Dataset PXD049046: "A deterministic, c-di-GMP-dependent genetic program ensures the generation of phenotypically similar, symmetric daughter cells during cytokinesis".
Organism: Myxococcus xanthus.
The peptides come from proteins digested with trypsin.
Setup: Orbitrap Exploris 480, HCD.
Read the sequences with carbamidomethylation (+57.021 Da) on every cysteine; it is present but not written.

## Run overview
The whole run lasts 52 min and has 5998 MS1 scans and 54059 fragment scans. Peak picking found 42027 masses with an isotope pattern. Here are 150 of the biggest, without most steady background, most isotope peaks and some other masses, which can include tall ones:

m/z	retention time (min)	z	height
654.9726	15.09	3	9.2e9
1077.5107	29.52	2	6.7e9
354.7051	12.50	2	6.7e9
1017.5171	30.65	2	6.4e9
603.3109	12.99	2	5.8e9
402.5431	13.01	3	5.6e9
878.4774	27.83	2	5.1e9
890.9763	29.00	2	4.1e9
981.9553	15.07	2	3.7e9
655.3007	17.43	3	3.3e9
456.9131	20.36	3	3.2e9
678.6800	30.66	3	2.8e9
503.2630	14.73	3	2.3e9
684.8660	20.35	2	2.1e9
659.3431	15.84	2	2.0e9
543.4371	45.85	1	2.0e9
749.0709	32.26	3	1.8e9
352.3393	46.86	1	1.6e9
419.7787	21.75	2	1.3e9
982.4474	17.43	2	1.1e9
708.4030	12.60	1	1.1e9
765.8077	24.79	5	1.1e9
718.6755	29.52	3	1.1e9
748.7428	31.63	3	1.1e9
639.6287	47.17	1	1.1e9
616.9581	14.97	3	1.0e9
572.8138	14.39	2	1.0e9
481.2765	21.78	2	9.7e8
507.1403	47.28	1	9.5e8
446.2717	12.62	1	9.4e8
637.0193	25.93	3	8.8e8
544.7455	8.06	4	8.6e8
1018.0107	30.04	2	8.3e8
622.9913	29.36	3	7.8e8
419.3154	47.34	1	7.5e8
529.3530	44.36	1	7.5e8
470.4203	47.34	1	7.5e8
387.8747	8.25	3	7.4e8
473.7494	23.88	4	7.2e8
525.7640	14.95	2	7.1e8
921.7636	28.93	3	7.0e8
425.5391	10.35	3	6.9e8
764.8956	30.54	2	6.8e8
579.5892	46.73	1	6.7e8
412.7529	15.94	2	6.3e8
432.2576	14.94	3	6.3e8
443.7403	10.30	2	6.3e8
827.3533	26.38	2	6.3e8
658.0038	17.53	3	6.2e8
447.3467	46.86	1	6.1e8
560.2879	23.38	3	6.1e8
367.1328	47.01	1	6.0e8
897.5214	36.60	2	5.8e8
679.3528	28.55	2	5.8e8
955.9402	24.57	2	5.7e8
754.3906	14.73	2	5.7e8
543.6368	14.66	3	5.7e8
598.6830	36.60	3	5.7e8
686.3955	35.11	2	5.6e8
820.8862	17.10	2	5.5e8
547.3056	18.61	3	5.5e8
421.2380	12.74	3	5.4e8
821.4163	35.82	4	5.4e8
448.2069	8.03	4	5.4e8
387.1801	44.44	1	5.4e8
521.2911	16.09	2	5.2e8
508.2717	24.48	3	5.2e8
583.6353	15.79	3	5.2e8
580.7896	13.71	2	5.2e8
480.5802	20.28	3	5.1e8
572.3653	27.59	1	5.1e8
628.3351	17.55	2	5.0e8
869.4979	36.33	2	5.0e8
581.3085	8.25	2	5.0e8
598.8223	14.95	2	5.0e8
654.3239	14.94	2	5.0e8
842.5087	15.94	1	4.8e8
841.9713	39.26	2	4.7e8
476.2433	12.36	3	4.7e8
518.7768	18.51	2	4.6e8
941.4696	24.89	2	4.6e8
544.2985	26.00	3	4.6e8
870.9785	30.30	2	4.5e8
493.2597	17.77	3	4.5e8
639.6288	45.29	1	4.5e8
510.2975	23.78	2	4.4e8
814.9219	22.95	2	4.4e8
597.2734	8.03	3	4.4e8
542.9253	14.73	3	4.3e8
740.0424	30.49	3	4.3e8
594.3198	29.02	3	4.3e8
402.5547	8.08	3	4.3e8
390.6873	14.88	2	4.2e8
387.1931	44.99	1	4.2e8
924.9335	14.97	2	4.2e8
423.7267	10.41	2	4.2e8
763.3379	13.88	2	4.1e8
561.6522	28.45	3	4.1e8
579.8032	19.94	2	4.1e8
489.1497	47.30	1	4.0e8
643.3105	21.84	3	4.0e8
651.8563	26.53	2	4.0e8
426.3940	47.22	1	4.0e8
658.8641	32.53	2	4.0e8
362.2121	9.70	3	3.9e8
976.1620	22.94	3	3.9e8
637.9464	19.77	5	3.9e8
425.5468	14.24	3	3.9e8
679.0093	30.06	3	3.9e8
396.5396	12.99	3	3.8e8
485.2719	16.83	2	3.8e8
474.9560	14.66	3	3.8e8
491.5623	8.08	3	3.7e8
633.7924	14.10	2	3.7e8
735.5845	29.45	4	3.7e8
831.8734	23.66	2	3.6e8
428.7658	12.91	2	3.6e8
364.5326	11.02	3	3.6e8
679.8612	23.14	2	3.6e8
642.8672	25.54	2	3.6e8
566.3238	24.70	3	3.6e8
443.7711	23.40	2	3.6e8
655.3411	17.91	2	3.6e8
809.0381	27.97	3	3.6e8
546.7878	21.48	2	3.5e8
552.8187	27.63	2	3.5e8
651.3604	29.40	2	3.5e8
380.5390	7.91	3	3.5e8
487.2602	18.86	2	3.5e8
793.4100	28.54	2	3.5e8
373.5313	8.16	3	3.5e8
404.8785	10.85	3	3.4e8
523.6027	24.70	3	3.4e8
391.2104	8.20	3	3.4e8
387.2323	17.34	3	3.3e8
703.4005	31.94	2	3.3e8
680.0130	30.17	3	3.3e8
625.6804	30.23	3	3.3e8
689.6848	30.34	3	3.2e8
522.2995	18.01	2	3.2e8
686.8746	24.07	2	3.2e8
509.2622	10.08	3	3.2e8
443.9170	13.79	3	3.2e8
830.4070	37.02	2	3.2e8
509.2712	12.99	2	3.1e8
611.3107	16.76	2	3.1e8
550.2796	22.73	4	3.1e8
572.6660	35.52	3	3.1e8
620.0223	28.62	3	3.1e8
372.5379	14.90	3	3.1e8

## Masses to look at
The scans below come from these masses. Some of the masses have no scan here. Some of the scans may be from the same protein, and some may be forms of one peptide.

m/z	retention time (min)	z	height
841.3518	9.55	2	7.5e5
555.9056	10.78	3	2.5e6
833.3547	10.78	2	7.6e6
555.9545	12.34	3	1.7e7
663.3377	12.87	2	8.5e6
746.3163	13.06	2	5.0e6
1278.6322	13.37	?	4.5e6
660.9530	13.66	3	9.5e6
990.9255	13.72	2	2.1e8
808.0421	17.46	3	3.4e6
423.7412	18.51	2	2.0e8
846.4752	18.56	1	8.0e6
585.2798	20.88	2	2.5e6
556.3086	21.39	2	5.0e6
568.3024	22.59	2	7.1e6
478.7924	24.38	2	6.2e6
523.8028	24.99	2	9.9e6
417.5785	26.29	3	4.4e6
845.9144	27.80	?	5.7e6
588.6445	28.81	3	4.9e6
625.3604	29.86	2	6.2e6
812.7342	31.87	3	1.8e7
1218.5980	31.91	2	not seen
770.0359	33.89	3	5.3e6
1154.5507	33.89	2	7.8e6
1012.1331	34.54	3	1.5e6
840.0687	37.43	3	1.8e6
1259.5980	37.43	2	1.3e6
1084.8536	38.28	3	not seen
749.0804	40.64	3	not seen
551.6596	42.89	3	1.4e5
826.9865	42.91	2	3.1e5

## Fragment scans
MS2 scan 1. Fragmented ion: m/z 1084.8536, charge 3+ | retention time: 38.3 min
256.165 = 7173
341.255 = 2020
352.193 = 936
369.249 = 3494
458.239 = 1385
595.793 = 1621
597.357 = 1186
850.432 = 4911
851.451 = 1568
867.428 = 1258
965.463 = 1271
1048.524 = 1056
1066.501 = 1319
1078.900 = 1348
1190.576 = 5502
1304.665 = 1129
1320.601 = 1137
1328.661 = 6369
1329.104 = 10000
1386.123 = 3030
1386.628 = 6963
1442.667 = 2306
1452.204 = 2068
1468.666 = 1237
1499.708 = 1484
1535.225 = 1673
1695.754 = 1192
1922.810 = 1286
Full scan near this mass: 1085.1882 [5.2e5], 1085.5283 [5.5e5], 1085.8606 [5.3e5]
Assignments: 850.432 = y8, 965.463 = y9 +D, 1190.576 = y11 +PQ, 595.793 = y11++, 1386.123 = y24++, 1442.667 = y25++ +L, 256.165 = b3 +LAA, 369.249 = b4 +L, 597.357 = b6 +LD, 341.255 = a4, 1386.628 = y24++ M+1
Best hit: LAALLDPDSFEEFDKELEPQDPLGFSDSK
ID confidence: 90%
Other contenders: nothing close

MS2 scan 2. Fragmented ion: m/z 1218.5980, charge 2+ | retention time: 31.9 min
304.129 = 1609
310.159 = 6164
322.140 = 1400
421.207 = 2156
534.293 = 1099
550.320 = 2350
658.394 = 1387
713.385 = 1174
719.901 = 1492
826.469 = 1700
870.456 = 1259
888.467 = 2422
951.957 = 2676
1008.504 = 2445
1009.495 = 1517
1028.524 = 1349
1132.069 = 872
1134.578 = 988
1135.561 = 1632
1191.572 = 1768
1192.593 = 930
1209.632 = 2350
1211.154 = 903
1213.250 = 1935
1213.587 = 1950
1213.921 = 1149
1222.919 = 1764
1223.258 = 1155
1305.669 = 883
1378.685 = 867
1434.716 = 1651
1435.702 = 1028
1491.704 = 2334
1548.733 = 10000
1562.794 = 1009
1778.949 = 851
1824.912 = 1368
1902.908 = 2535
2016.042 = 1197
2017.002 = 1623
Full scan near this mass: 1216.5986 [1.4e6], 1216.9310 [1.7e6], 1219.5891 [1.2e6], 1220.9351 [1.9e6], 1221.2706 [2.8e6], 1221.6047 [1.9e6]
Assignments: 550.320 = y5, 713.385 = y6 +Y, 826.469 = y7 +L, 1028.524 = y9 +SD, 1491.704 = y13, 1548.733 = y14 +G, 1902.908 = y15 +K(bio), 951.957 = y15++, 1008.504 = y16++ +L, 322.140 = b3 +SSF, 421.207 = b4 +V, 534.293 = b5 +L, 888.467 = b6 +K(bio), 304.129 = b3-H2O, 870.456 = b6-H2O
Best hit: SSFVLK(bio)GGGWYSDLYSSTKK
ID confidence: 90%
Other contenders: nothing close

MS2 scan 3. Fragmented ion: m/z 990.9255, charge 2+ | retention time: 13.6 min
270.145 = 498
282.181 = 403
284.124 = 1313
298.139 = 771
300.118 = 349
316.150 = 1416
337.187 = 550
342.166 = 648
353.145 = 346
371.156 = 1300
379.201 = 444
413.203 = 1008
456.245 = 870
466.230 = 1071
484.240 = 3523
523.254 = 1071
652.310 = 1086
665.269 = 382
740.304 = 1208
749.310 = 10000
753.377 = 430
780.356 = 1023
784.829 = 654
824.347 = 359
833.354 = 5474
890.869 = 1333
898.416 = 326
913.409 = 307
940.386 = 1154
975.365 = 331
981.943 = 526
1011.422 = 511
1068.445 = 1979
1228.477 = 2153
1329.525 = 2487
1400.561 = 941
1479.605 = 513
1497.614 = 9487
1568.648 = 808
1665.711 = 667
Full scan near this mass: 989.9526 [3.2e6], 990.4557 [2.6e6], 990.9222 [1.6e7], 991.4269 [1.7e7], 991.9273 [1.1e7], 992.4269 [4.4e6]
Assignments: 379.201 = y3 +MTK, 466.230 = y4 +S, 523.254 = y5 +G, 780.356 = y8 +GAE, 940.386 = y9 +C, 1011.422 = y10 +A, 1068.445 = y11 +G, 1228.477 = y12 +C, 1329.525 = y13 +T, 665.269 = y13++, 1400.561 = y14 +A, 1497.614 = y15 +P, 749.310 = y15++, 1568.648 = y16 +A, 784.829 = y16++, 1665.711 = y17 +P, 833.354 = y17++, 890.869 = y18++ +D, 316.150 = b3 +ISD, 413.203 = b4 +P, 484.240 = b5 +A, 753.377 = b8 +PAT, 913.409 = b9 +C, 1479.605 = y15-H2O, 740.304 = y15-H2O++, 824.347 = y17-H2O++, 298.139 = b3-H2O, 456.245 = a5, 270.145 = PAT internal, 284.124 = DPA internal, 300.118 = SDP internal, 337.187 = PAPA internal, 371.156 = SDPA internal
Best hit: ISDPAPATCGACGAEGSMTK
ID confidence: 99%
Other contenders: nothing close

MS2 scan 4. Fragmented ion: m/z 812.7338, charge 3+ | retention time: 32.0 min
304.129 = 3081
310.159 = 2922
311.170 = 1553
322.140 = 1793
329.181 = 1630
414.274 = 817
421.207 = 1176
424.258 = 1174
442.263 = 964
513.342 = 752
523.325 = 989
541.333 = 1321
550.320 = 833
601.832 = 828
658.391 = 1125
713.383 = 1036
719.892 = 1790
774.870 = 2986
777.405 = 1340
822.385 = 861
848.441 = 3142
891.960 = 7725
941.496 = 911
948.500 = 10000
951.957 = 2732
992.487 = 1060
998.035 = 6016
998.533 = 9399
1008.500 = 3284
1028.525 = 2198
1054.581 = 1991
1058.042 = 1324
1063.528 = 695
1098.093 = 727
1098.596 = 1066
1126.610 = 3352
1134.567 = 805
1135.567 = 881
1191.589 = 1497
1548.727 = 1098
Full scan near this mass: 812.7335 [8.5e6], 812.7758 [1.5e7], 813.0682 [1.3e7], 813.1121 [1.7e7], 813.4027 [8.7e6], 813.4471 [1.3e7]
Assignments: 550.320 = y5, 713.383 = y6 +Y, 941.496 = y8 +DL, 1028.525 = y9 +S, 1191.589 = y10 +Y, 1548.727 = y14, 774.870 = y14++, 951.957 = y15++ +K(bio), 1008.500 = y16++ +L, 1058.042 = y17++ +V, 322.140 = b3 +SSF, 421.207 = b4 +V, 304.129 = b3-H2O
Best hit: SSFVLK(bio)GGGWYSDLYSSTKK
ID confidence: 40%
Other contenders: nothing close

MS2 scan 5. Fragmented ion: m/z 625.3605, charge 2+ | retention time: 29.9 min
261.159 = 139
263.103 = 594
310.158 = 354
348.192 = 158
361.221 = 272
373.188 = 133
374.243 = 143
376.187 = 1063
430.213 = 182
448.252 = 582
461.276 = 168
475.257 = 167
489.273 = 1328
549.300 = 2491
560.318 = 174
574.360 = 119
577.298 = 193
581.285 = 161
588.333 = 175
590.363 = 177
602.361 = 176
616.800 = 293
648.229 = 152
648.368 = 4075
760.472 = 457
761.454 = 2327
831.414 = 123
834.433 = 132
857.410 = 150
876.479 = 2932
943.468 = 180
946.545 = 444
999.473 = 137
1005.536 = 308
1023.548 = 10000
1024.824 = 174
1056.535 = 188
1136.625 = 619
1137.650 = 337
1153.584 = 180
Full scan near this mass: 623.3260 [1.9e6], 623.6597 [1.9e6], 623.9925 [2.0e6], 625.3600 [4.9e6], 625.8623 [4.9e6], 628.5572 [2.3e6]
Assignments: 361.221 = y3 +SVR, 448.252 = y4 +S, 549.300 = y5 +T, 648.368 = y6 +V, 761.454 = y7 +I, 876.479 = y8 +D, 1023.548 = y9 +F, 1136.625 = y10 +I, 374.243 = b3 +IIF, 489.273 = b4 +D, 602.361 = b5 +I, 1005.536 = y9-H2O, 461.276 = a4, 574.360 = a5, 261.159 = IF internal, 263.103 = FD internal, 376.187 = IFD internal, 475.257 = FDIV internal
Best hit: IIFDIVTSSVR
ID confidence: 99%
Other contenders: nothing close

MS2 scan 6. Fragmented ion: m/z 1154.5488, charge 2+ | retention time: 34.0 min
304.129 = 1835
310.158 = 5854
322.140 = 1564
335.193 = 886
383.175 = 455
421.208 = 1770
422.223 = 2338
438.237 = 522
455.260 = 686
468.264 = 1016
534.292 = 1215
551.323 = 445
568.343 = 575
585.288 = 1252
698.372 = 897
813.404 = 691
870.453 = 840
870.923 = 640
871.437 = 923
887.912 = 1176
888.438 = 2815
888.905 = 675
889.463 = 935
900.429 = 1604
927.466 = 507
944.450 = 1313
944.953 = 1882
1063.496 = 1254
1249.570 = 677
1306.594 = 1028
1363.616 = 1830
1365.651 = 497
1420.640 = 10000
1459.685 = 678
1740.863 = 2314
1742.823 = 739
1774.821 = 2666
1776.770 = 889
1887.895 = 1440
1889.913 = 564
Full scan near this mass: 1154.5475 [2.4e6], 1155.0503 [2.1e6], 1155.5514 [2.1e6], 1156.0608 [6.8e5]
Against scan 2, this peptide measures about 128.10 Da lighter. Shared peaks include scan 2's b3, b4 and b5. Shifted by that mass: that scan's y5 to 422.223 (y4 here), y6 to 585.288 (y5 here), y7 to 698.372 (y6 here), y9 to 900.429 (y8 here), y13 to 1363.616 (y12 here).
Assignments: 335.193 = y3 +STK, 422.223 = y4 +S, 585.288 = y5 +Y, 698.372 = y6 +L, 813.404 = y7 +D, 900.429 = y8 +S, 1063.496 = y9 +Y, 1249.570 = y10 +W, 1306.594 = y11 +G, 1363.616 = y12 +G, 1420.640 = y13 +G, 1774.821 = y14 +K(bio), 887.912 = y14++, 1887.895 = y15 +L, 944.450 = y15++, 322.140 = b3 +SSF, 421.208 = b4 +V, 534.292 = b5 +L, 304.129 = b3-H2O, 870.453 = b6-H2O, 871.437 = b6-NH3, 468.264 = LK(bio) internal, 944.953 = y15++ M+1
Best hit: SSFVLK(bio)GGGWYSDLYSSTK
ID confidence: 90%
Other contenders: nothing close

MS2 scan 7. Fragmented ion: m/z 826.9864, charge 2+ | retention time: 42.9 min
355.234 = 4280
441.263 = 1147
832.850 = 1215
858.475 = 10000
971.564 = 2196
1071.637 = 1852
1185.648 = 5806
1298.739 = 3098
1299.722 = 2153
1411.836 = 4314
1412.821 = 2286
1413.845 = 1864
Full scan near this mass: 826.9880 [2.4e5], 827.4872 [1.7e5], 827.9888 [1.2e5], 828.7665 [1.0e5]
Assignments: 858.475 = y8, 971.564 = y9 +I, 1185.648 = y11 +DV, 1298.739 = y12 +L, 1411.836 = y13 +L, 355.234 = b3 +IQL
Best hit: IQLLDVIPMAIGLEK
ID confidence: 90%
Other contenders: nothing close

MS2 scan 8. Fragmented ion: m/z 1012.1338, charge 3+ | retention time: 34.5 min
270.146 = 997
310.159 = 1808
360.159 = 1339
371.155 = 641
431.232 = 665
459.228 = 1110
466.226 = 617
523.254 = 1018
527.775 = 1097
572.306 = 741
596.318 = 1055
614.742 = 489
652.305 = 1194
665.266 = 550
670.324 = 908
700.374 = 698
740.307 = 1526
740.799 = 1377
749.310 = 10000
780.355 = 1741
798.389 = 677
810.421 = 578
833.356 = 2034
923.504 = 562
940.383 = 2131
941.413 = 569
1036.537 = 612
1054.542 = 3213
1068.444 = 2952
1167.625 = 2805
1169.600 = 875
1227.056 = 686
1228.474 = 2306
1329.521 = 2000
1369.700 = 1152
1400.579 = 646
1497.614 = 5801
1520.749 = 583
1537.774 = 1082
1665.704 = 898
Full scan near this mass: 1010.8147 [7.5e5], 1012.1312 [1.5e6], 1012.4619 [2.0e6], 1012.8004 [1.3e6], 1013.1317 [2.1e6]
Against scan 3, the neutral mass is about 1053.54 Da heavier. The peaks in common include that scan's y11, y12, y13, y13++, y15, y15++, y17 and y17++. Moved by the same mass: scan 3's b5 to 1537.774 (b12 here).
Assignments: 523.254 = y5, 780.355 = y8 +GAE, 940.383 = y9 +C, 1068.444 = y11 +GA, 1228.474 = y12 +C, 614.742 = y12++, 1329.521 = y13 +T, 665.266 = y13++, 1497.614 = y15 +PA, 749.310 = y15++, 1665.704 = y17 +PA, 833.356 = y17++, 360.159 = b3 +MID, 459.228 = b4 +V, 572.306 = b5 +L, 700.374 = b6 +Q, 1054.542 = b7 +K(bio), 527.775 = b7++, 1167.625 = b8 +I, 1537.774 = b12, 740.307 = y15-H2O++, 740.799 = y15-NH3++, 1036.537 = b7-H2O, 1520.749 = b12-NH3, 431.232 = a4, 270.146 = PAT internal, 371.155 = SDPA internal, 596.318 = LQK(bio) internal, 670.324 = K(bio)ISD internal
Best hit: MIDVLQK(bio)ISDPAPATCGACGAEGSMTK
ID confidence: 90%
Other contenders: nothing close

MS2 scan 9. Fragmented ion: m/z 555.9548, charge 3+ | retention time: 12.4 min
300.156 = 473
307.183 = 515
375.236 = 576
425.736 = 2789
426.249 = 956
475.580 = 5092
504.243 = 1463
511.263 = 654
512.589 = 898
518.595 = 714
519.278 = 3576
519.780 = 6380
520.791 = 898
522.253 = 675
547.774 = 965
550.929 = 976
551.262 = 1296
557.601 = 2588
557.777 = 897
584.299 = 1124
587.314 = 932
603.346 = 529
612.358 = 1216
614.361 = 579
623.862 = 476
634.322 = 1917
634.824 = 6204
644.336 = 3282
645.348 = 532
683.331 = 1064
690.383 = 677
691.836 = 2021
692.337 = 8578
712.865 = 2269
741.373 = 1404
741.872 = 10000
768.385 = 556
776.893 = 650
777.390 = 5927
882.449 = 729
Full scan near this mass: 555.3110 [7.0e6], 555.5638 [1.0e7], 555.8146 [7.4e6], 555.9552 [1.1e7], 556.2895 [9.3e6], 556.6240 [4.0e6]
Assignments: 612.358 = y5, 519.278 = y9++, 634.322 = y11++ +TE, 691.836 = y12++ +D, 741.373 = y13++ +V, 776.893 = y14++ +A
Best hit: IAVDTEPQAEPRPSR
ID confidence: 90%
Other contenders: nothing close

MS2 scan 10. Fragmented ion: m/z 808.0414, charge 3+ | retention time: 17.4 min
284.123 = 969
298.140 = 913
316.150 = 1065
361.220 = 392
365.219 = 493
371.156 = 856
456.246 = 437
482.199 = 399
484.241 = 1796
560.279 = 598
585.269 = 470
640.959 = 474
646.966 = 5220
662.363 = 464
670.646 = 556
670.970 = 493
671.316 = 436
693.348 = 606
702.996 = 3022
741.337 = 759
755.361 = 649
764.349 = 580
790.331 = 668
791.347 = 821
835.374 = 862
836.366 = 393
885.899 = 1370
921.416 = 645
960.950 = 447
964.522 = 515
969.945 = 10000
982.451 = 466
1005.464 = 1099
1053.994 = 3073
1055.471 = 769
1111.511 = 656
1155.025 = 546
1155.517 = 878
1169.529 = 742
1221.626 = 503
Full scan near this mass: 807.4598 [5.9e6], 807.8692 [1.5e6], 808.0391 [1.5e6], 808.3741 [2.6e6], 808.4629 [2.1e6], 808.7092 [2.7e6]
Compared with scan 3, the neutral mass is about 441.27 Da heavier. Recurring here: scan 3's b3 and b5. Shifted by that mass, divided by the ion's charge: scan 3's y5 to 964.522 (y9 here), y8 to 1221.626 (y12 here), y13++ to 885.899 (y17++ here), y15++ to 969.945 (y19++ here), y16++ to 1005.464 (y20++ here).
Assignments: 361.220 = y3 +VSR, 964.522 = y9, 1221.626 = y12 +GAE, 755.361 = y15++ +GAC, 835.374 = y16++ +C, 885.899 = y17++ +T, 921.416 = y18++ +A, 969.945 = y19++ +P, 1005.464 = y20++ +A, 1053.994 = y21++ +P, 702.996 = y21+++, 1111.511 = y22++ +D, 741.337 = y22+++, 1155.025 = y23++ +S, 316.150 = b3 +ISD, 484.241 = b5 +PA, 960.950 = y19-H2O++, 298.140 = b3-H2O, 456.246 = a5, 284.123 = DPA internal, 371.156 = SDPA internal, 1155.517 = y23++ M+1
Best hit: ISDPAPATCGACGAEGSMTKVVSR
ID confidence: 99%
Other contenders: nothing close

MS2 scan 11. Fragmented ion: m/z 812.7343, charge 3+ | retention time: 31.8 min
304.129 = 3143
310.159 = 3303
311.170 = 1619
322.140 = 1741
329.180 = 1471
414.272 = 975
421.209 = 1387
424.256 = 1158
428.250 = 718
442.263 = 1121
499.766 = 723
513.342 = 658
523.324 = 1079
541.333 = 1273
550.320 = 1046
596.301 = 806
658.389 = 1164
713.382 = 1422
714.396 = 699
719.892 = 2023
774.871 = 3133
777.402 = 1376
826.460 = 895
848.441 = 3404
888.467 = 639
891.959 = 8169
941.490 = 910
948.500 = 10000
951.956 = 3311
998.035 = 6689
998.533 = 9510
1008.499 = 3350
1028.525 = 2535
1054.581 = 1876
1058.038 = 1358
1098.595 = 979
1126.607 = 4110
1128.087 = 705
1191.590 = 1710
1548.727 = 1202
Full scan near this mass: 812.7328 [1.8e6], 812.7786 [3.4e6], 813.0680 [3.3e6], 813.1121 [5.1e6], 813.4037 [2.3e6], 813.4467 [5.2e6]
Same neutral mass as scan 2, in a different charge state and at about the same time. The peaks in common include that scan's b6, y5, y6, y7, y9, y14, y15++ and y16++.
Assignments: 550.320 = y5, 713.382 = y6 +Y, 826.460 = y7 +L, 941.490 = y8 +D, 1028.525 = y9 +S, 1191.590 = y10 +Y, 596.301 = y10++, 1548.727 = y14, 774.871 = y14++, 951.956 = y15++ +K(bio), 1008.499 = y16++ +L, 1058.038 = y17++ +V, 322.140 = b3 +SSF, 421.209 = b4 +V, 888.467 = b6 +LK(bio), 304.129 = b3-H2O
Best hit: SSFVLK(bio)GGGWYSDLYSSTKK
ID confidence: 90%
Other contenders: nothing close

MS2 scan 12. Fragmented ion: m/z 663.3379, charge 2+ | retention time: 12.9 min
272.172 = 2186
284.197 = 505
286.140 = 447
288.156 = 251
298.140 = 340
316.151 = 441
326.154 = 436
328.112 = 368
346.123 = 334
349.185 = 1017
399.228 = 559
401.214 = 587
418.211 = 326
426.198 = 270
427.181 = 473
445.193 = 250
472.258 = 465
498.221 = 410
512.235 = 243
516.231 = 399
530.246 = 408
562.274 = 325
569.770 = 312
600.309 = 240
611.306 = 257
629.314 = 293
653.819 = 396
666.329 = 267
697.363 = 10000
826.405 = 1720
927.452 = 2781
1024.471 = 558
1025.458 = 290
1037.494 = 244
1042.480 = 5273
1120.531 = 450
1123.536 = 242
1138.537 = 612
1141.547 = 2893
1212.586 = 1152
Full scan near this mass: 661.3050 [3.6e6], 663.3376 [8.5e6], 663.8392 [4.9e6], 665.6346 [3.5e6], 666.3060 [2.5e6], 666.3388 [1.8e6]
Assignments: 272.172 = y2 +PR, 401.214 = y3 +E, 600.309 = y5 +QA, 697.363 = y6 +P, 349.185 = y6++, 826.405 = y7 +E, 927.452 = y8 +T, 1042.480 = y9 +D, 1141.547 = y10 +V, 1212.586 = y11 +A, 284.197 = b3 +IAV, 399.228 = b4 +D, 629.314 = b6 +TE, 1024.471 = y9-H2O, 1025.458 = y9-NH3, 1123.536 = y10-H2O, 562.274 = y10-H2O++, 611.306 = b6-H2O, 286.140 = AVD internal, 298.140 = AEP internal, 316.151 = VDT internal, 328.112 = DTE-H2O internal, 346.123 = DTE internal, 426.198 = EPQA internal, 445.193 = VDTE internal
Best hit: IAVDTEPQAEPR
ID confidence: 99%
Other contenders: nothing close

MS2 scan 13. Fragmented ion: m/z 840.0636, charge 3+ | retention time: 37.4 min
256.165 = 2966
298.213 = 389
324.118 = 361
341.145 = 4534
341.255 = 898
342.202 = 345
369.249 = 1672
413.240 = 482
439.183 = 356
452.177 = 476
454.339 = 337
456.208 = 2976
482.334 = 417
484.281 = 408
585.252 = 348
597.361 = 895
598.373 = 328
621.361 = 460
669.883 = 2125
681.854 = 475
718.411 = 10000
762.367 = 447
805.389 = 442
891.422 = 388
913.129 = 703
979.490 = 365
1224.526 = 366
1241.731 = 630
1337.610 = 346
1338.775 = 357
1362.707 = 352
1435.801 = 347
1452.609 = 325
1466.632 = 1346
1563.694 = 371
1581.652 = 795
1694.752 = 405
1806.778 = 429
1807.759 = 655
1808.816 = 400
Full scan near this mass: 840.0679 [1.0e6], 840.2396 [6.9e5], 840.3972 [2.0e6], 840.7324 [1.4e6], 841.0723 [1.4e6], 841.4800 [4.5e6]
Compared with scan 1, the neutral mass is about 734.37 Da lighter. Shared peaks include scan 1's b3, b4 and b6. Shifted by that mass: that scan's y11 to 456.208 (y4 here).
Assignments: 456.208 = y4, 585.252 = y5 +E, 256.165 = b3 +LAA, 369.249 = b4 +L, 482.334 = b5 +L, 597.361 = b6 +D, 341.145 = y3-H2O, 439.183 = y4-NH3, 1806.778 = y15-H2O, 1807.759 = y15-NH3, 341.255 = a4, 454.339 = a5, 298.213 = ALL internal, 342.202 = LLD internal, 413.240 = ALLD internal
Best hit: LAALLDPDSFEEFDKELEPQDP
ID confidence: 90%
Other contenders: nothing close

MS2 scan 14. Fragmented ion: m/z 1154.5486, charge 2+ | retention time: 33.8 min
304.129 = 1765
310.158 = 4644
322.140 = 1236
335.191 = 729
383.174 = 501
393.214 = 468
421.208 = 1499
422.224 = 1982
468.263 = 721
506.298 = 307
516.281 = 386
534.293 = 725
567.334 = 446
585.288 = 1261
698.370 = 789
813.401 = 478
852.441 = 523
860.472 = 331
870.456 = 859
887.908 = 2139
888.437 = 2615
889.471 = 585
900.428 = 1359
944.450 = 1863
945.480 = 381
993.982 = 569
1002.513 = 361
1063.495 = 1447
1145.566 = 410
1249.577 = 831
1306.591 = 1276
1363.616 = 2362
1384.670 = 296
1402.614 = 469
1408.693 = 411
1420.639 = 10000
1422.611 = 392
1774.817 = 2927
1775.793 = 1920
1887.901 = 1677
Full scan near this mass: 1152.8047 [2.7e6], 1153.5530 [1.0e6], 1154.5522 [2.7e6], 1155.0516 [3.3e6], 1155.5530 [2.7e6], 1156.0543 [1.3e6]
Same precursor as scan 6 and at about the same time. Recurring here: scan 6's y10, y11, y12, y13, y14, y14++, y15 and y15++.
Assignments: 335.191 = y3 +STK, 422.224 = y4 +S, 585.288 = y5 +Y, 698.370 = y6 +L, 813.401 = y7 +D, 900.428 = y8 +S, 1063.495 = y9 +Y, 1249.577 = y10 +W, 1306.591 = y11 +G, 1363.616 = y12 +G, 1420.639 = y13 +G, 1774.817 = y14 +K(bio), 887.908 = y14++, 1887.901 = y15 +L, 944.450 = y15++, 993.982 = y16++ +V, 322.140 = b3 +SSF, 421.208 = b4 +V, 534.293 = b5 +L, 945.480 = b7 +K(bio)G, 1002.513 = b8 +G, 1408.693 = b11 +GWY, 1402.614 = y13-H2O, 304.129 = b3-H2O, 516.281 = b5-H2O, 870.456 = b6-H2O, 393.214 = a4, 506.298 = a5, 468.263 = LK(bio) internal, 567.334 = VLK(bio) internal
Best hit: SSFVLK(bio)GGGWYSDLYSSTK
ID confidence: 90%
Other contenders: nothing close

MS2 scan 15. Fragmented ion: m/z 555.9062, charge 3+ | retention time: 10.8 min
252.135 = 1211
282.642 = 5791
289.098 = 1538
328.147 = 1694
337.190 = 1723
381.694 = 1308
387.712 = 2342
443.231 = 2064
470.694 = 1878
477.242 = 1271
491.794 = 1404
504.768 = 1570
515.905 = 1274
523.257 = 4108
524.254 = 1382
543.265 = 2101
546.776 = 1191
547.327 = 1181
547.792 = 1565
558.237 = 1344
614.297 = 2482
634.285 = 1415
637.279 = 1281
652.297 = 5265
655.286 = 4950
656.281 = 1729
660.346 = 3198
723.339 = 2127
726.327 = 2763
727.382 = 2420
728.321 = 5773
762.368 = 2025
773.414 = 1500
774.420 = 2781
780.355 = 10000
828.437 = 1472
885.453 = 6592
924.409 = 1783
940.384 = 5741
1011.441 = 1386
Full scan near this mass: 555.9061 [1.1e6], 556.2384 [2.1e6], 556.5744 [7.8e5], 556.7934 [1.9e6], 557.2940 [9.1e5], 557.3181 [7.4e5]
Against scan 3, this peptide measures about 315.14 Da lighter. Recurring here: scan 3's y5, y8, y9 and y10.
Assignments: 523.257 = y5, 652.297 = y6 +E, 723.339 = y7 +A, 780.355 = y8 +G, 940.384 = y9 +C, 470.694 = y9++, 1011.441 = y10 +A, 337.190 = b4, 655.286 = b7 +TCG, 726.327 = b8 +A, 634.285 = y6-H2O, 637.279 = b7-H2O, 289.098 = CGA internal, 558.237 = PATCGA internal
Best hit: PAPATCGACGAEGSMTK
ID confidence: 90%
Other contenders: nothing close

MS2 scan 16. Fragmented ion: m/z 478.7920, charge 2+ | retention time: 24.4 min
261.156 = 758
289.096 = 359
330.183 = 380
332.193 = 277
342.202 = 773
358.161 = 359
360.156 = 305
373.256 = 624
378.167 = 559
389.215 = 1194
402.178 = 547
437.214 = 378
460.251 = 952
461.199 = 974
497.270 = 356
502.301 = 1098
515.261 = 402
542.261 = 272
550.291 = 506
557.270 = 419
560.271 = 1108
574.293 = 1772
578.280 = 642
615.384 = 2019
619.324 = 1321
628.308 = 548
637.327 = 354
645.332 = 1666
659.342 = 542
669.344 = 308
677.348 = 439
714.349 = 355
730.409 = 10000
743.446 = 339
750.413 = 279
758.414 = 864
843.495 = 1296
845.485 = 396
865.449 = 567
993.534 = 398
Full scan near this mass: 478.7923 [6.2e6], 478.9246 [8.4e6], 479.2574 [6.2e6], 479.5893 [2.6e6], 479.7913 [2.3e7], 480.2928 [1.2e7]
Assignments: 373.256 = y3 +VVR, 502.301 = y4 +E, 615.384 = y5 +L, 730.409 = y6 +D, 843.495 = y7 +I, 342.202 = b3 +LID, 358.161 = DLE internal
Best hit: LIDLEVVR
ID confidence: 99%
Other contenders: nothing close
Further peaks fit a co-eluting peptide: TEFTVVLANAGANK, 3+, precursor 478.92. Ions: 261.156 = y2, 332.193 = y3, 378.167 = b3, 389.215 = y4, 460.251 = y5, 574.293 = y6, 578.280 = b5, 645.332 = y7, 677.348 = b6, 758.414 = y8

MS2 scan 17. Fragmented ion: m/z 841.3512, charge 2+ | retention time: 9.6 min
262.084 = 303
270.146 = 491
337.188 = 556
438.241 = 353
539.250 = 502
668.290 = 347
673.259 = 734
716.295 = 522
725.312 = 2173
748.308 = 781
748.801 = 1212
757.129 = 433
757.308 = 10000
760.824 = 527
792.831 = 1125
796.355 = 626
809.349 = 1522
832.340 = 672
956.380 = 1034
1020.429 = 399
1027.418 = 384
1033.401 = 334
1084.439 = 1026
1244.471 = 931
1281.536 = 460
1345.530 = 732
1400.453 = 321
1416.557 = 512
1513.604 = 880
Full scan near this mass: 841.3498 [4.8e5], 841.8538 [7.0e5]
Compared with scan 15, the neutral mass is about 15.99 Da heavier. Shared peaks include that scan's b4. Moved by the same mass: scan 15's y5 to 539.250, y6 to 668.290, y8 to 796.355, y9 to 956.380, y10 to 1027.418.
Assignments: 539.250 = y5, 668.290 = y6 +E, 796.355 = y8 +GA, 956.380 = y9 +C, 1027.418 = y10 +A, 1084.439 = y11 +G, 1244.471 = y12 +C, 1345.530 = y13 +T, 673.259 = y13++, 1416.557 = y14 +A, 1513.604 = y15 +P, 757.308 = y15++, 792.831 = y16++ +A, 337.188 = b4, 438.241 = b5 +T, 725.312 = y15-CH4SO++, 748.308 = y15-H2O++, 748.801 = y15-NH3++, 760.824 = y16-CH4SO++, 809.349 = precursor-CH4SO++, 832.340 = precursor-H2O++, 262.084 = TC internal, 270.146 = PAT internal
Best hit: PAPATCGACGAEGSM(ox)TK
ID confidence: 99%
Other contenders: nothing close

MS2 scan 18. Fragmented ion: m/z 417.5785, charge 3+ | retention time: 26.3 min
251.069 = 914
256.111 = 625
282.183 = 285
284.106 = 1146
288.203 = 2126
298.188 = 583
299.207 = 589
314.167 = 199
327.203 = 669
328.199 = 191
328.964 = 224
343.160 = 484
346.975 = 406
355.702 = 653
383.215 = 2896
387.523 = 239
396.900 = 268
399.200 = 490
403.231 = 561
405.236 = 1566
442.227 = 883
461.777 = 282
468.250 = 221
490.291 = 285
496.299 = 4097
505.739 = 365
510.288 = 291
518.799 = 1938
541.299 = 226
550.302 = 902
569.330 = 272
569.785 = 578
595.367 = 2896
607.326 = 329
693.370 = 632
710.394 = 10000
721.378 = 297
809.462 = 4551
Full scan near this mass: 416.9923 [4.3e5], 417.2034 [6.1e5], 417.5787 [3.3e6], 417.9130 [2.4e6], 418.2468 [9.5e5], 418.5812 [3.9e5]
Assignments: 383.215 = y3 +HAR, 496.299 = y4 +L, 595.367 = y5 +V, 298.188 = y5++, 710.394 = y6 +D, 355.702 = y6++, 809.462 = y7 +V, 405.236 = y7++, 461.777 = y8++ +L, 490.291 = y9++ +G, 518.799 = y10++ +G, 693.370 = y6-NH3, 510.288 = y10-NH3++, 327.203 = GGLV internal
Best hit: TIGGLVDVLHAR
ID confidence: 99%
Other contenders: nothing close

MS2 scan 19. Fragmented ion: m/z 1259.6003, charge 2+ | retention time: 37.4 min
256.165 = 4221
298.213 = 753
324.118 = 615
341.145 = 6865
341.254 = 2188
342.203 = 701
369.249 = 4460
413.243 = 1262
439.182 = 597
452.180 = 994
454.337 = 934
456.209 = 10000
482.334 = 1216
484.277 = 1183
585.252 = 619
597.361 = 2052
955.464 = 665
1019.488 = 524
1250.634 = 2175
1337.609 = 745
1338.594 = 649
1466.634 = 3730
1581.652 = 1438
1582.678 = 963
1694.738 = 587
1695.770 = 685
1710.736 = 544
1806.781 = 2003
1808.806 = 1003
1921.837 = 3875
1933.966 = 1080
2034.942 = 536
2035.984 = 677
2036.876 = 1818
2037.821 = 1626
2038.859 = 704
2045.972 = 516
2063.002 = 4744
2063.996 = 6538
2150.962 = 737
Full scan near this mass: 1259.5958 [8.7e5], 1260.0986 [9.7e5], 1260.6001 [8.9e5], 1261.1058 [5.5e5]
Same neutral mass as scan 13, in a different charge state and at about the same time. Shared peaks include scan 13's b3, b4, b5, b6, y4 and y5.
Assignments: 456.209 = y4, 585.252 = y5 +E, 1921.837 = y16, 2036.876 = y17 +D, 256.165 = b3 +LAA, 369.249 = b4 +L, 482.334 = b5 +L, 597.361 = b6 +D, 2063.002 = b18, 341.145 = y3-H2O, 439.182 = y4-NH3, 1806.781 = y15-H2O, 2045.972 = b18-NH3, 341.254 = a4, 454.337 = a5, 298.213 = ALL internal, 342.203 = LLD internal, 413.243 = ALLD internal, 2063.996 = b18 M+1
Best hit: LAALLDPDSFEEFDKELEPQDP
ID confidence: 90%
Other contenders: nothing close

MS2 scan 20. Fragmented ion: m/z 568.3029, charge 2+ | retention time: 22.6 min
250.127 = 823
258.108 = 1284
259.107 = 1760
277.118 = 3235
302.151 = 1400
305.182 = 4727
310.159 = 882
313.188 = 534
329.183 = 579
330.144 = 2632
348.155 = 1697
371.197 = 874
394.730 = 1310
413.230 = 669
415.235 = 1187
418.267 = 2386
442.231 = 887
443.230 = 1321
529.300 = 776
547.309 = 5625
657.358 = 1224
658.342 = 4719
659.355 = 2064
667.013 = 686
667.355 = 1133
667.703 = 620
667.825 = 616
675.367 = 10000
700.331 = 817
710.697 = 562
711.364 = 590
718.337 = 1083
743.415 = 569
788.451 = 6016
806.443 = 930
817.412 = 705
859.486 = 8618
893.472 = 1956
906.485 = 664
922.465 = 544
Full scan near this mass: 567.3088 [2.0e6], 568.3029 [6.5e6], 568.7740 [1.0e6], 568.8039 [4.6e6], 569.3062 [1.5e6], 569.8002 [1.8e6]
Assignments: 305.182 = y3 +SAK, 418.267 = y4 +I, 547.309 = y5 +E, 675.367 = y6 +Q, 788.451 = y7 +L, 394.730 = y7++, 859.486 = y8 +A, 277.118 = b2 +EF, 348.155 = b3 +A, 718.337 = b6 +LQE, 529.300 = y5-H2O, 657.358 = y6-H2O, 658.342 = y6-NH3, 329.183 = y6-H2O++, 259.107 = b2-H2O, 330.144 = b3-H2O, 443.230 = b4-H2O, 700.331 = b6-H2O, 258.108 = QE internal, 313.188 = ALQ internal, 442.231 = ALQE internal
Best hit: EFALQEISAK
ID confidence: 99%
Other contenders: nothing close

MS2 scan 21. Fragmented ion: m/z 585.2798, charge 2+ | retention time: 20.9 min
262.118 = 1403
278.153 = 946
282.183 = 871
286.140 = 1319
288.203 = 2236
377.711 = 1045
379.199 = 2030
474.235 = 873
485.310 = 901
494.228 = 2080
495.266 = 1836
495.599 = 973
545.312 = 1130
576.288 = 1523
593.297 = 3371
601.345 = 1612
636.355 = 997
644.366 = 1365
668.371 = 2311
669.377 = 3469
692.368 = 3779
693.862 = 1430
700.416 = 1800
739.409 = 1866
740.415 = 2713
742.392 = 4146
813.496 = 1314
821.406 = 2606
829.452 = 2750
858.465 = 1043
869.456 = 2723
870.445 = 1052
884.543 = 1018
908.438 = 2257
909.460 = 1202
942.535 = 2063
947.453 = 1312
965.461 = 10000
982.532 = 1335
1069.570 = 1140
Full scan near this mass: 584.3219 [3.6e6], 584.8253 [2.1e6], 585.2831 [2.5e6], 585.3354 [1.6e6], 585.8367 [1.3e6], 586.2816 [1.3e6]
Assignments: 278.153 = y2 +MK, 379.199 = y3 +T, 494.228 = y4 +D, 593.297 = y5 +V, 692.368 = y6 +V, 821.406 = y7 +E, 908.438 = y8 +S, 965.461 = y9 +G, 262.118 = b3 +GFG, 947.453 = y9-H2O
Best hit: GFGSEVVDTMK
ID confidence: 99%
Other contenders: nothing close

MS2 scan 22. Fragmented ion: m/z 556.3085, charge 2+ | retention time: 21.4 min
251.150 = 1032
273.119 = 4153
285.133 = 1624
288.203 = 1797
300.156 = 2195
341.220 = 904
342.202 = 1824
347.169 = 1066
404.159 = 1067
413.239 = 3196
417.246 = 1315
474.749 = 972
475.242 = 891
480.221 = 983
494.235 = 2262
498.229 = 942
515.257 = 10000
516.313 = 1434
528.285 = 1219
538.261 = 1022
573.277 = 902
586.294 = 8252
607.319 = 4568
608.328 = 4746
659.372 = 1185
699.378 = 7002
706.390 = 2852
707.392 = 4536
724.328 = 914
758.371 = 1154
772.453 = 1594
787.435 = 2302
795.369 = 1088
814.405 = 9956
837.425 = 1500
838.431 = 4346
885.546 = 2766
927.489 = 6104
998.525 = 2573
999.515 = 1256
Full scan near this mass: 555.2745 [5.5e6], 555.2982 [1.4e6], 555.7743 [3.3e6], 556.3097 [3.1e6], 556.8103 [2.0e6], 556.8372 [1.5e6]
Assignments: 515.257 = y4, 586.294 = y5 +A, 699.378 = y6 +L, 814.405 = y7 +D, 927.489 = y8 +L, 998.525 = y9 +A, 413.239 = b4, 498.229 = y4-NH3, 300.156 = ALD internal, 342.202 = LDL internal
Best hit: LALDLAPNER
ID confidence: 99%
Other contenders: nothing close
Further peaks fit a co-eluting peptide: SGQMVLFDGR, 2+, precursor 555.27. Ions: 273.119 = b3, 347.169 = y3, 404.159 = b4, 494.235 = y4, 607.319 = y5, 706.390 = y6, 837.425 = y7

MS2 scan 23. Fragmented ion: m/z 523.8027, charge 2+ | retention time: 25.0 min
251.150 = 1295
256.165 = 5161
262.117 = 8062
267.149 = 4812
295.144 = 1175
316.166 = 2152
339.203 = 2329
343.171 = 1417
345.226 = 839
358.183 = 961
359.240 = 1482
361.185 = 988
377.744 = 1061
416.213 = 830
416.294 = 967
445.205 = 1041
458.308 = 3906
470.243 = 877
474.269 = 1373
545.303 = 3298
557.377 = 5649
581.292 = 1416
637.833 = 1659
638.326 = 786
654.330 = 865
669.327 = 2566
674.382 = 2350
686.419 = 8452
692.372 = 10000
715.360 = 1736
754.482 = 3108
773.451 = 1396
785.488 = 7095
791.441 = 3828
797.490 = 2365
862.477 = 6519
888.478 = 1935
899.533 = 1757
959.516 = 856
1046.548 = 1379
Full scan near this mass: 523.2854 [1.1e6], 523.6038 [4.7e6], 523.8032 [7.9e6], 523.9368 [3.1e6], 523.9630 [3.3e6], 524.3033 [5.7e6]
Assignments: 345.226 = y3 +AVR, 474.269 = y4 +E, 545.303 = y5 +A, 692.372 = y6 +F, 791.441 = y7 +V, 862.477 = y8 +A, 256.165 = b3 +ALA
Best hit: ALAVFAEAVR
ID confidence: 99%
Other contenders: nothing close
Further peaks fit a co-eluting peptide: FFIDSADVEEIRK, 3+, precursor 523.60. Ions: 295.144 = b2, 674.382 = y5, 773.451 = y6, 888.478 = y7, 959.516 = y8, 1046.548 = y9

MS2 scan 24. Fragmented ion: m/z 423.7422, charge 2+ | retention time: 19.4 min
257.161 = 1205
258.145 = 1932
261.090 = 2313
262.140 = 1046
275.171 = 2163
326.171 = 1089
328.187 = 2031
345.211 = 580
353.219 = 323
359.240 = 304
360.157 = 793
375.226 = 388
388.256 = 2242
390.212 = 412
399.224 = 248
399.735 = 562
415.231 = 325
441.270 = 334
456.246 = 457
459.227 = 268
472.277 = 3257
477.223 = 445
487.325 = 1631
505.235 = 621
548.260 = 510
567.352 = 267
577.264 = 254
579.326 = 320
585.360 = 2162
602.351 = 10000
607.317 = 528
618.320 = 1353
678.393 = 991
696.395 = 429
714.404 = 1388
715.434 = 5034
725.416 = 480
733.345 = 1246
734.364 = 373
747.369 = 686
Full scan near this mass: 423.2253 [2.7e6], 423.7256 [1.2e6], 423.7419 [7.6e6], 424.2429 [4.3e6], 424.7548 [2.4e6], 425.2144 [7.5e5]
Assignments: 275.171 = y2 +QK, 388.256 = y3 +L, 487.325 = y4 +V, 602.351 = y5 +D, 715.434 = y6 +I, 360.157 = b3 +MID, 459.227 = b4 +V, 257.161 = y2-H2O, 258.145 = y2-NH3, 415.231 = precursor-NH3++, 328.187 = IDV internal, 441.270 = IDVL internal, 456.246 = DVLQ internal
Best hit: MIDVLQK
ID confidence: 99%
Other contenders: nothing close
Further peaks fit a co-eluting peptide: MELPLDK, 2+, precursor 423.23. Ions: 261.090 = b2, 262.140 = y2, 375.226 = y3, 472.277 = y4, 585.360 = y5, 714.404 = y6

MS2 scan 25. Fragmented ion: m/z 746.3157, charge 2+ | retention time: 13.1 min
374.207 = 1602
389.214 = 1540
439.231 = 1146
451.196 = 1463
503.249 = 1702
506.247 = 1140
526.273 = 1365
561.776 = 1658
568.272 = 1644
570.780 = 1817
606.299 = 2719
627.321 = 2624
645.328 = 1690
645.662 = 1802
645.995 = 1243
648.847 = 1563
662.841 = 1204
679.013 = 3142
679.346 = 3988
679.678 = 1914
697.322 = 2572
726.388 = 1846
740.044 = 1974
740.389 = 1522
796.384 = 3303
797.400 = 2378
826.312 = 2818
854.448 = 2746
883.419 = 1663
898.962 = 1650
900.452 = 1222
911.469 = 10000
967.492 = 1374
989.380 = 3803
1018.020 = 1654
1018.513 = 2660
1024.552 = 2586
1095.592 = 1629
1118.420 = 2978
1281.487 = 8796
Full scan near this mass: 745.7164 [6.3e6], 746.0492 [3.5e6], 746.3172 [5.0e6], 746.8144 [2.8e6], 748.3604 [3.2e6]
Assignments: 451.196 = y4, 826.312 = y7 +SCQ, 989.380 = y8 +Y, 1118.420 = y9 +E, 1281.487 = y10 +Y, 374.207 = b3 +PIY, 503.249 = b4 +E
Best hit: PIYEYSCQSCGK
ID confidence: 90%
Other contenders: nothing close
Further peaks fit a co-eluting peptide: TVTHEEVSKEALGGAVTHNQK, 3+, precursor 745.72. Ions: 389.214 = y3, 439.231 = b4, 526.273 = y4, 568.272 = b5, 627.321 = y5, 726.388 = y6, 796.384 = b7, 854.448 = y8, 883.419 = b8, 911.469 = y9, 1024.552 = y10, 1095.592 = y11

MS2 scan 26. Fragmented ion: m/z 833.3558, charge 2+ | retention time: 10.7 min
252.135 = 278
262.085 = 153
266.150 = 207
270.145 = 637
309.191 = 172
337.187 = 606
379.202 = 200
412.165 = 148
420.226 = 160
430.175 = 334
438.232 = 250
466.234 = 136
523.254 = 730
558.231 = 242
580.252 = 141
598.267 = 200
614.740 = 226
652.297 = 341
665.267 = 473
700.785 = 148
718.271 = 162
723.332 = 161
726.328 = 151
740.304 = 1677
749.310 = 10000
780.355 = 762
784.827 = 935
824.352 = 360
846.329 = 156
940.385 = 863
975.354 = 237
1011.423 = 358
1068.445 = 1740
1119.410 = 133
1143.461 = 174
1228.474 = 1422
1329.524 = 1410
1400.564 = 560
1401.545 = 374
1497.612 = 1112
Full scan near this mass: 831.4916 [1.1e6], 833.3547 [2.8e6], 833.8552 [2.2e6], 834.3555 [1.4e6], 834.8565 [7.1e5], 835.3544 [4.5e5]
Same neutral mass as scan 15, at another charge and at about the same time. Shared peaks include that scan's b4, b8, y5, y6, y7, y8, y9 and y10.
Assignments: 379.202 = y3 +MTK, 466.234 = y4 +S, 523.254 = y5 +G, 652.297 = y6 +E, 723.332 = y7 +A, 780.355 = y8 +G, 940.385 = y9 +C, 1011.423 = y10 +A, 1068.445 = y11 +G, 1228.474 = y12 +C, 614.740 = y12++, 1329.524 = y13 +T, 665.267 = y13++, 1400.564 = y14 +A, 700.785 = y14++, 1497.612 = y15 +P, 749.310 = y15++, 784.827 = y16++ +A, 266.150 = b3 +PAP, 337.187 = b4 +A, 438.232 = b5 +T, 598.267 = b6 +C, 726.328 = b8 +GA, 1143.461 = b12, 740.304 = y15-H2O++, 420.226 = b5-H2O, 580.252 = b6-H2O, 309.191 = a4, 824.352 = precursor-H2O++, 252.135 = PAT-H2O internal, 262.085 = TC internal, 270.145 = PAT internal, 430.175 = PATC internal, 558.231 = PATCGA internal
Best hit: PAPATCGACGAEGSMTK
ID confidence: 99%
Other contenders: nothing close

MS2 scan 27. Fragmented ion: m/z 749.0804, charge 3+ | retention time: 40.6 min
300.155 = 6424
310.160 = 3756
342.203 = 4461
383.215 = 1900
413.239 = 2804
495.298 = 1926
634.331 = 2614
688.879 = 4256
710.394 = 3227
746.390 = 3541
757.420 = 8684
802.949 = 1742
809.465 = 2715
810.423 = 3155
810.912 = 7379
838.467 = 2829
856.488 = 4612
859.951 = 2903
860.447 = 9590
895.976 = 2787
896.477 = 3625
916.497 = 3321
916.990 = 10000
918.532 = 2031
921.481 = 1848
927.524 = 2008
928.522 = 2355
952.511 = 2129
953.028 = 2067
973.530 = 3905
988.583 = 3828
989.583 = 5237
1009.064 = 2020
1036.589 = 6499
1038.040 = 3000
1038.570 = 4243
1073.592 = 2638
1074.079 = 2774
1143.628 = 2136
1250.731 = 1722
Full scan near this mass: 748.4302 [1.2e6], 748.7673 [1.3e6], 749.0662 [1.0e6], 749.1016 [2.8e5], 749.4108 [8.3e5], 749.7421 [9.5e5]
Against scan 18, this peptide measures about 994.51 Da heavier. Recurring here: scan 18's y3, y6 and y7.
Assignments: 383.215 = y3 +HAR, 710.394 = y6 +DVL, 809.465 = y7 +V, 1036.589 = y10 +GGL, 1250.731 = y12 +TI, 802.949 = y13++ +K(bio), 838.467 = y14++ +A, 895.976 = y15++ +D, 952.511 = y16++ +I, 1009.064 = y17++ +L, 1073.592 = y18++ +E, 342.203 = b3 +VEL, 300.155 = IDA internal, 413.239 = LIDA internal, 896.477 = y15++ M+1
Best hit: VELIDAK(bio)TIGGLVDVLHAR
ID confidence: 90%
Other contenders: nothing close

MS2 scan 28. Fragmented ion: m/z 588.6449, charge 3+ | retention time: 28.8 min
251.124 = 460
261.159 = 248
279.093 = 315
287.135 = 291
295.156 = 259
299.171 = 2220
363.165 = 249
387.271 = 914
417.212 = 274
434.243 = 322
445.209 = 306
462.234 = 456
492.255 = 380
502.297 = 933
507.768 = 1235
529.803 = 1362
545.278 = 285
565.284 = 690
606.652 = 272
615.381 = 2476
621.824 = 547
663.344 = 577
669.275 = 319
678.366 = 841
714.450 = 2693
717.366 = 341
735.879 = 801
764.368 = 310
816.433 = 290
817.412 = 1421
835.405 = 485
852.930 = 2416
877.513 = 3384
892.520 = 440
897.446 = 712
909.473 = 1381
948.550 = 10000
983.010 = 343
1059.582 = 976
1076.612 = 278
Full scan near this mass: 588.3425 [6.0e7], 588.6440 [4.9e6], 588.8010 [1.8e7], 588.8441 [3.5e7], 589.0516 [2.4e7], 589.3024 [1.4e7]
Assignments: 764.368 = y6, 835.405 = y7 +A, 492.255 = b5, 295.156 = b6++ +P, 717.366 = b7 +Q, 816.433 = b8 +V
Best hit: SHPAVPQVLADFAQQR
ID confidence: 90%
Other contenders: nothing close
Further peaks fit a co-eluting peptide: VQAYVLDVLR, 2+, precursor 588.34. Ions: 299.171 = b3, 387.271 = y3, 462.234 = b4, 502.297 = y4, 615.381 = y5, 714.450 = y6, 877.513 = y7, 948.550 = y8, 1076.612 = y9

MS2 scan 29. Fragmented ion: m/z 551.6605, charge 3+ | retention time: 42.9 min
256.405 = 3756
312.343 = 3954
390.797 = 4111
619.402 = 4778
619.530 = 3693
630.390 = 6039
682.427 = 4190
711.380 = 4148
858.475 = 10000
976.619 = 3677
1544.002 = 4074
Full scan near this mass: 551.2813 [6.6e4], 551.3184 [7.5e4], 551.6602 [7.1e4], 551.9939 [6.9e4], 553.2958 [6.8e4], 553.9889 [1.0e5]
Assignments: 630.390 = y6, 858.475 = y8 +PM, 682.427 = b6
Best hit: IQLLDVIPMAIGLEK
ID confidence: 60%
Other contenders: nothing close

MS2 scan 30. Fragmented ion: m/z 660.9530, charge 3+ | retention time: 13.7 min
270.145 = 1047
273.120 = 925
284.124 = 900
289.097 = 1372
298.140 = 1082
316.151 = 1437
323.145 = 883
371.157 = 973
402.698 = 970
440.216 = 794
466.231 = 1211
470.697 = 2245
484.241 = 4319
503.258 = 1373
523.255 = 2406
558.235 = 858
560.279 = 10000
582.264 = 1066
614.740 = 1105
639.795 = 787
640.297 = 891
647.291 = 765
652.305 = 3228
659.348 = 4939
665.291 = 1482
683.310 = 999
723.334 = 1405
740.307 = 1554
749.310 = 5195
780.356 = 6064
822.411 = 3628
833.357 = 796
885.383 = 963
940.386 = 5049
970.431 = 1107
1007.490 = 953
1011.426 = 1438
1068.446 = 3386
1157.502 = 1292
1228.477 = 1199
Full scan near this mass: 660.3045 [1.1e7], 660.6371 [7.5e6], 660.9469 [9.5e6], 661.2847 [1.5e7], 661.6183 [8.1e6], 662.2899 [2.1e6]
Same neutral mass as scan 3, at another charge and at about the same time. Recurring here: that scan's y5, y8, y9, y10, y11, y12, y15++ and y17++.
Assignments: 466.231 = y4, 523.255 = y5 +G, 723.334 = y7 +AE, 780.356 = y8 +G, 940.386 = y9 +C, 470.697 = y9++, 1011.426 = y10 +A, 1068.446 = y11 +G, 1228.477 = y12 +C, 614.740 = y12++, 749.310 = y15++ +PAT, 833.357 = y17++ +PA, 316.151 = b3 +ISD, 484.241 = b5 +PA, 970.431 = b10, 740.307 = y15-H2O++, 298.140 = b3-H2O, 270.145 = PAT internal, 284.124 = DPA internal, 289.097 = CGA internal, 371.157 = SDPA internal, 558.235 = PATCGA internal
Best hit: ISDPAPATCGACGAEGSMTK
ID confidence: 99%
Other contenders: nothing close

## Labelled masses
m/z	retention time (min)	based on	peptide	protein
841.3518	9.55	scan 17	PAPATCGACGAEGSM(ox)TK	Regulatory protein, FmdB family (Q1D637)
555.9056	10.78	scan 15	PAPATCGACGAEGSMTK	Regulatory protein, FmdB family (Q1D637)
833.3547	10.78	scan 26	PAPATCGACGAEGSMTK	Regulatory protein, FmdB family (Q1D637)
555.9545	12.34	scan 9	IAVDTEPQAEPRPSR	accD
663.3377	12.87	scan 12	IAVDTEPQAEPR	accD
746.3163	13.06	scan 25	PIYEYSCQSCGK	Regulatory protein, FmdB family (Q1D637)
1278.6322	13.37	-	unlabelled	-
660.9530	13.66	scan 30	ISDPAPATCGACGAEGSMTK	Regulatory protein, FmdB family (Q1D637)
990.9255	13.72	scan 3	ISDPAPATCGACGAEGSMTK	Regulatory protein, FmdB family (Q1D637)
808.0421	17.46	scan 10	ISDPAPATCGACGAEGSMTKVVSR	Regulatory protein, FmdB family (Q1D637)
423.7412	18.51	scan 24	MIDVLQK	Regulatory protein, FmdB family (Q1D637)
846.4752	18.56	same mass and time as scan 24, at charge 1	MIDVLQK	Regulatory protein, FmdB family (Q1D637)
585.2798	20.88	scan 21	GFGSEVVDTMK	Hsp70 family protein (A0A4Y6CB48)
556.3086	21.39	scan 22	LALDLAPNER	Cyclic nucleotide-binding protein (A0AAE6FYN7)
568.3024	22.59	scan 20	EFALQEISAK	Hsp70 family protein (A0A4Y6CB48)
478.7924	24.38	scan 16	LIDLEVVR	Hsp70 family protein (A0A4Y6CB48)
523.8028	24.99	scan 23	ALAVFAEAVR	Cyclic nucleotide-binding protein (A0AAE6FYN7)
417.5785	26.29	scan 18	TIGGLVDVLHAR	taB
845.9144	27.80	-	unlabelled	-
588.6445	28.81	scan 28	SHPAVPQVLADFAQQR	Cyclic nucleotide-binding protein (A0AAE6FYN7)
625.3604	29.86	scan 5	IIFDIVTSSVR	taB
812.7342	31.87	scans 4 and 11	SSFVLK(bio)GGGWYSDLYSSTKK	Regulatory protein, FmdB family (Q1D637)
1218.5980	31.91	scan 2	SSFVLK(bio)GGGWYSDLYSSTKK	Regulatory protein, FmdB family (Q1D637)
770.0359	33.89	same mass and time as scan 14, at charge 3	SSFVLK(bio)GGGWYSDLYSSTK	Regulatory protein, FmdB family (Q1D637)
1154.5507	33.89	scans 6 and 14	SSFVLK(bio)GGGWYSDLYSSTK	Regulatory protein, FmdB family (Q1D637)
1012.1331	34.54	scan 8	MIDVLQK(bio)ISDPAPATCGACGAEGSMTK	Regulatory protein, FmdB family (Q1D637)
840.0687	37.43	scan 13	LAALLDPDSFEEFDKELEPQDP	accD
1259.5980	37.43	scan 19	LAALLDPDSFEEFDKELEPQDP	accD
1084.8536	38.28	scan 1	LAALLDPDSFEEFDKELEPQDPLGFSDSK	accD
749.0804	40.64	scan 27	VELIDAK(bio)TIGGLVDVLHAR	taB
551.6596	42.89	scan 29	IQLLDVIPMAIGLEK (uncertain)	Hsp70 family protein (A0A4Y6CB48), if the peptide is right
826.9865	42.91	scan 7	IQLLDVIPMAIGLEK	Hsp70 family protein (A0A4Y6CB48)

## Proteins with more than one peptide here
- Scans 1, 9, 12, 13 and 19: 4 peptides of Acetyl-coenzyme A carboxylase carboxyl transferase subunit beta (accD, Q1D8V2). These scans cover residues 10-24 and 66-94 of its 283 residues.
- Scans 2, 3, 6, 8, 10, 11, 14, 15, 17, 24, 25, 26 and 30: 8 peptides of Regulatory protein, FmdB family (MXAN_3699, Q1D637). These scans cover residues 2-64 of its 105 residues. Scan 4 may belong here too.
- Scans 5, 18 and 27: 3 peptides of Acyl carier protein (ACP) (taB, Q9XB07). These scans cover residues 5-15 and 60-78 of its 79 residues.
- Scans 7, 16, 20 and 21: 4 peptides of Hsp70 family protein (HNV28_31390, A0A4Y6CB48). These scans cover residues 79-89, 112-121, 163-170 and 389-403 of its 506 residues. Scan 29 may belong here too.
- Scans 22, 23 and 28: 3 peptides of Cyclic nucleotide-binding protein (BHS09_12080, A0AAE6FYN7). These scans cover residues 28-37, 88-97 and 277-292 of its 449 residues.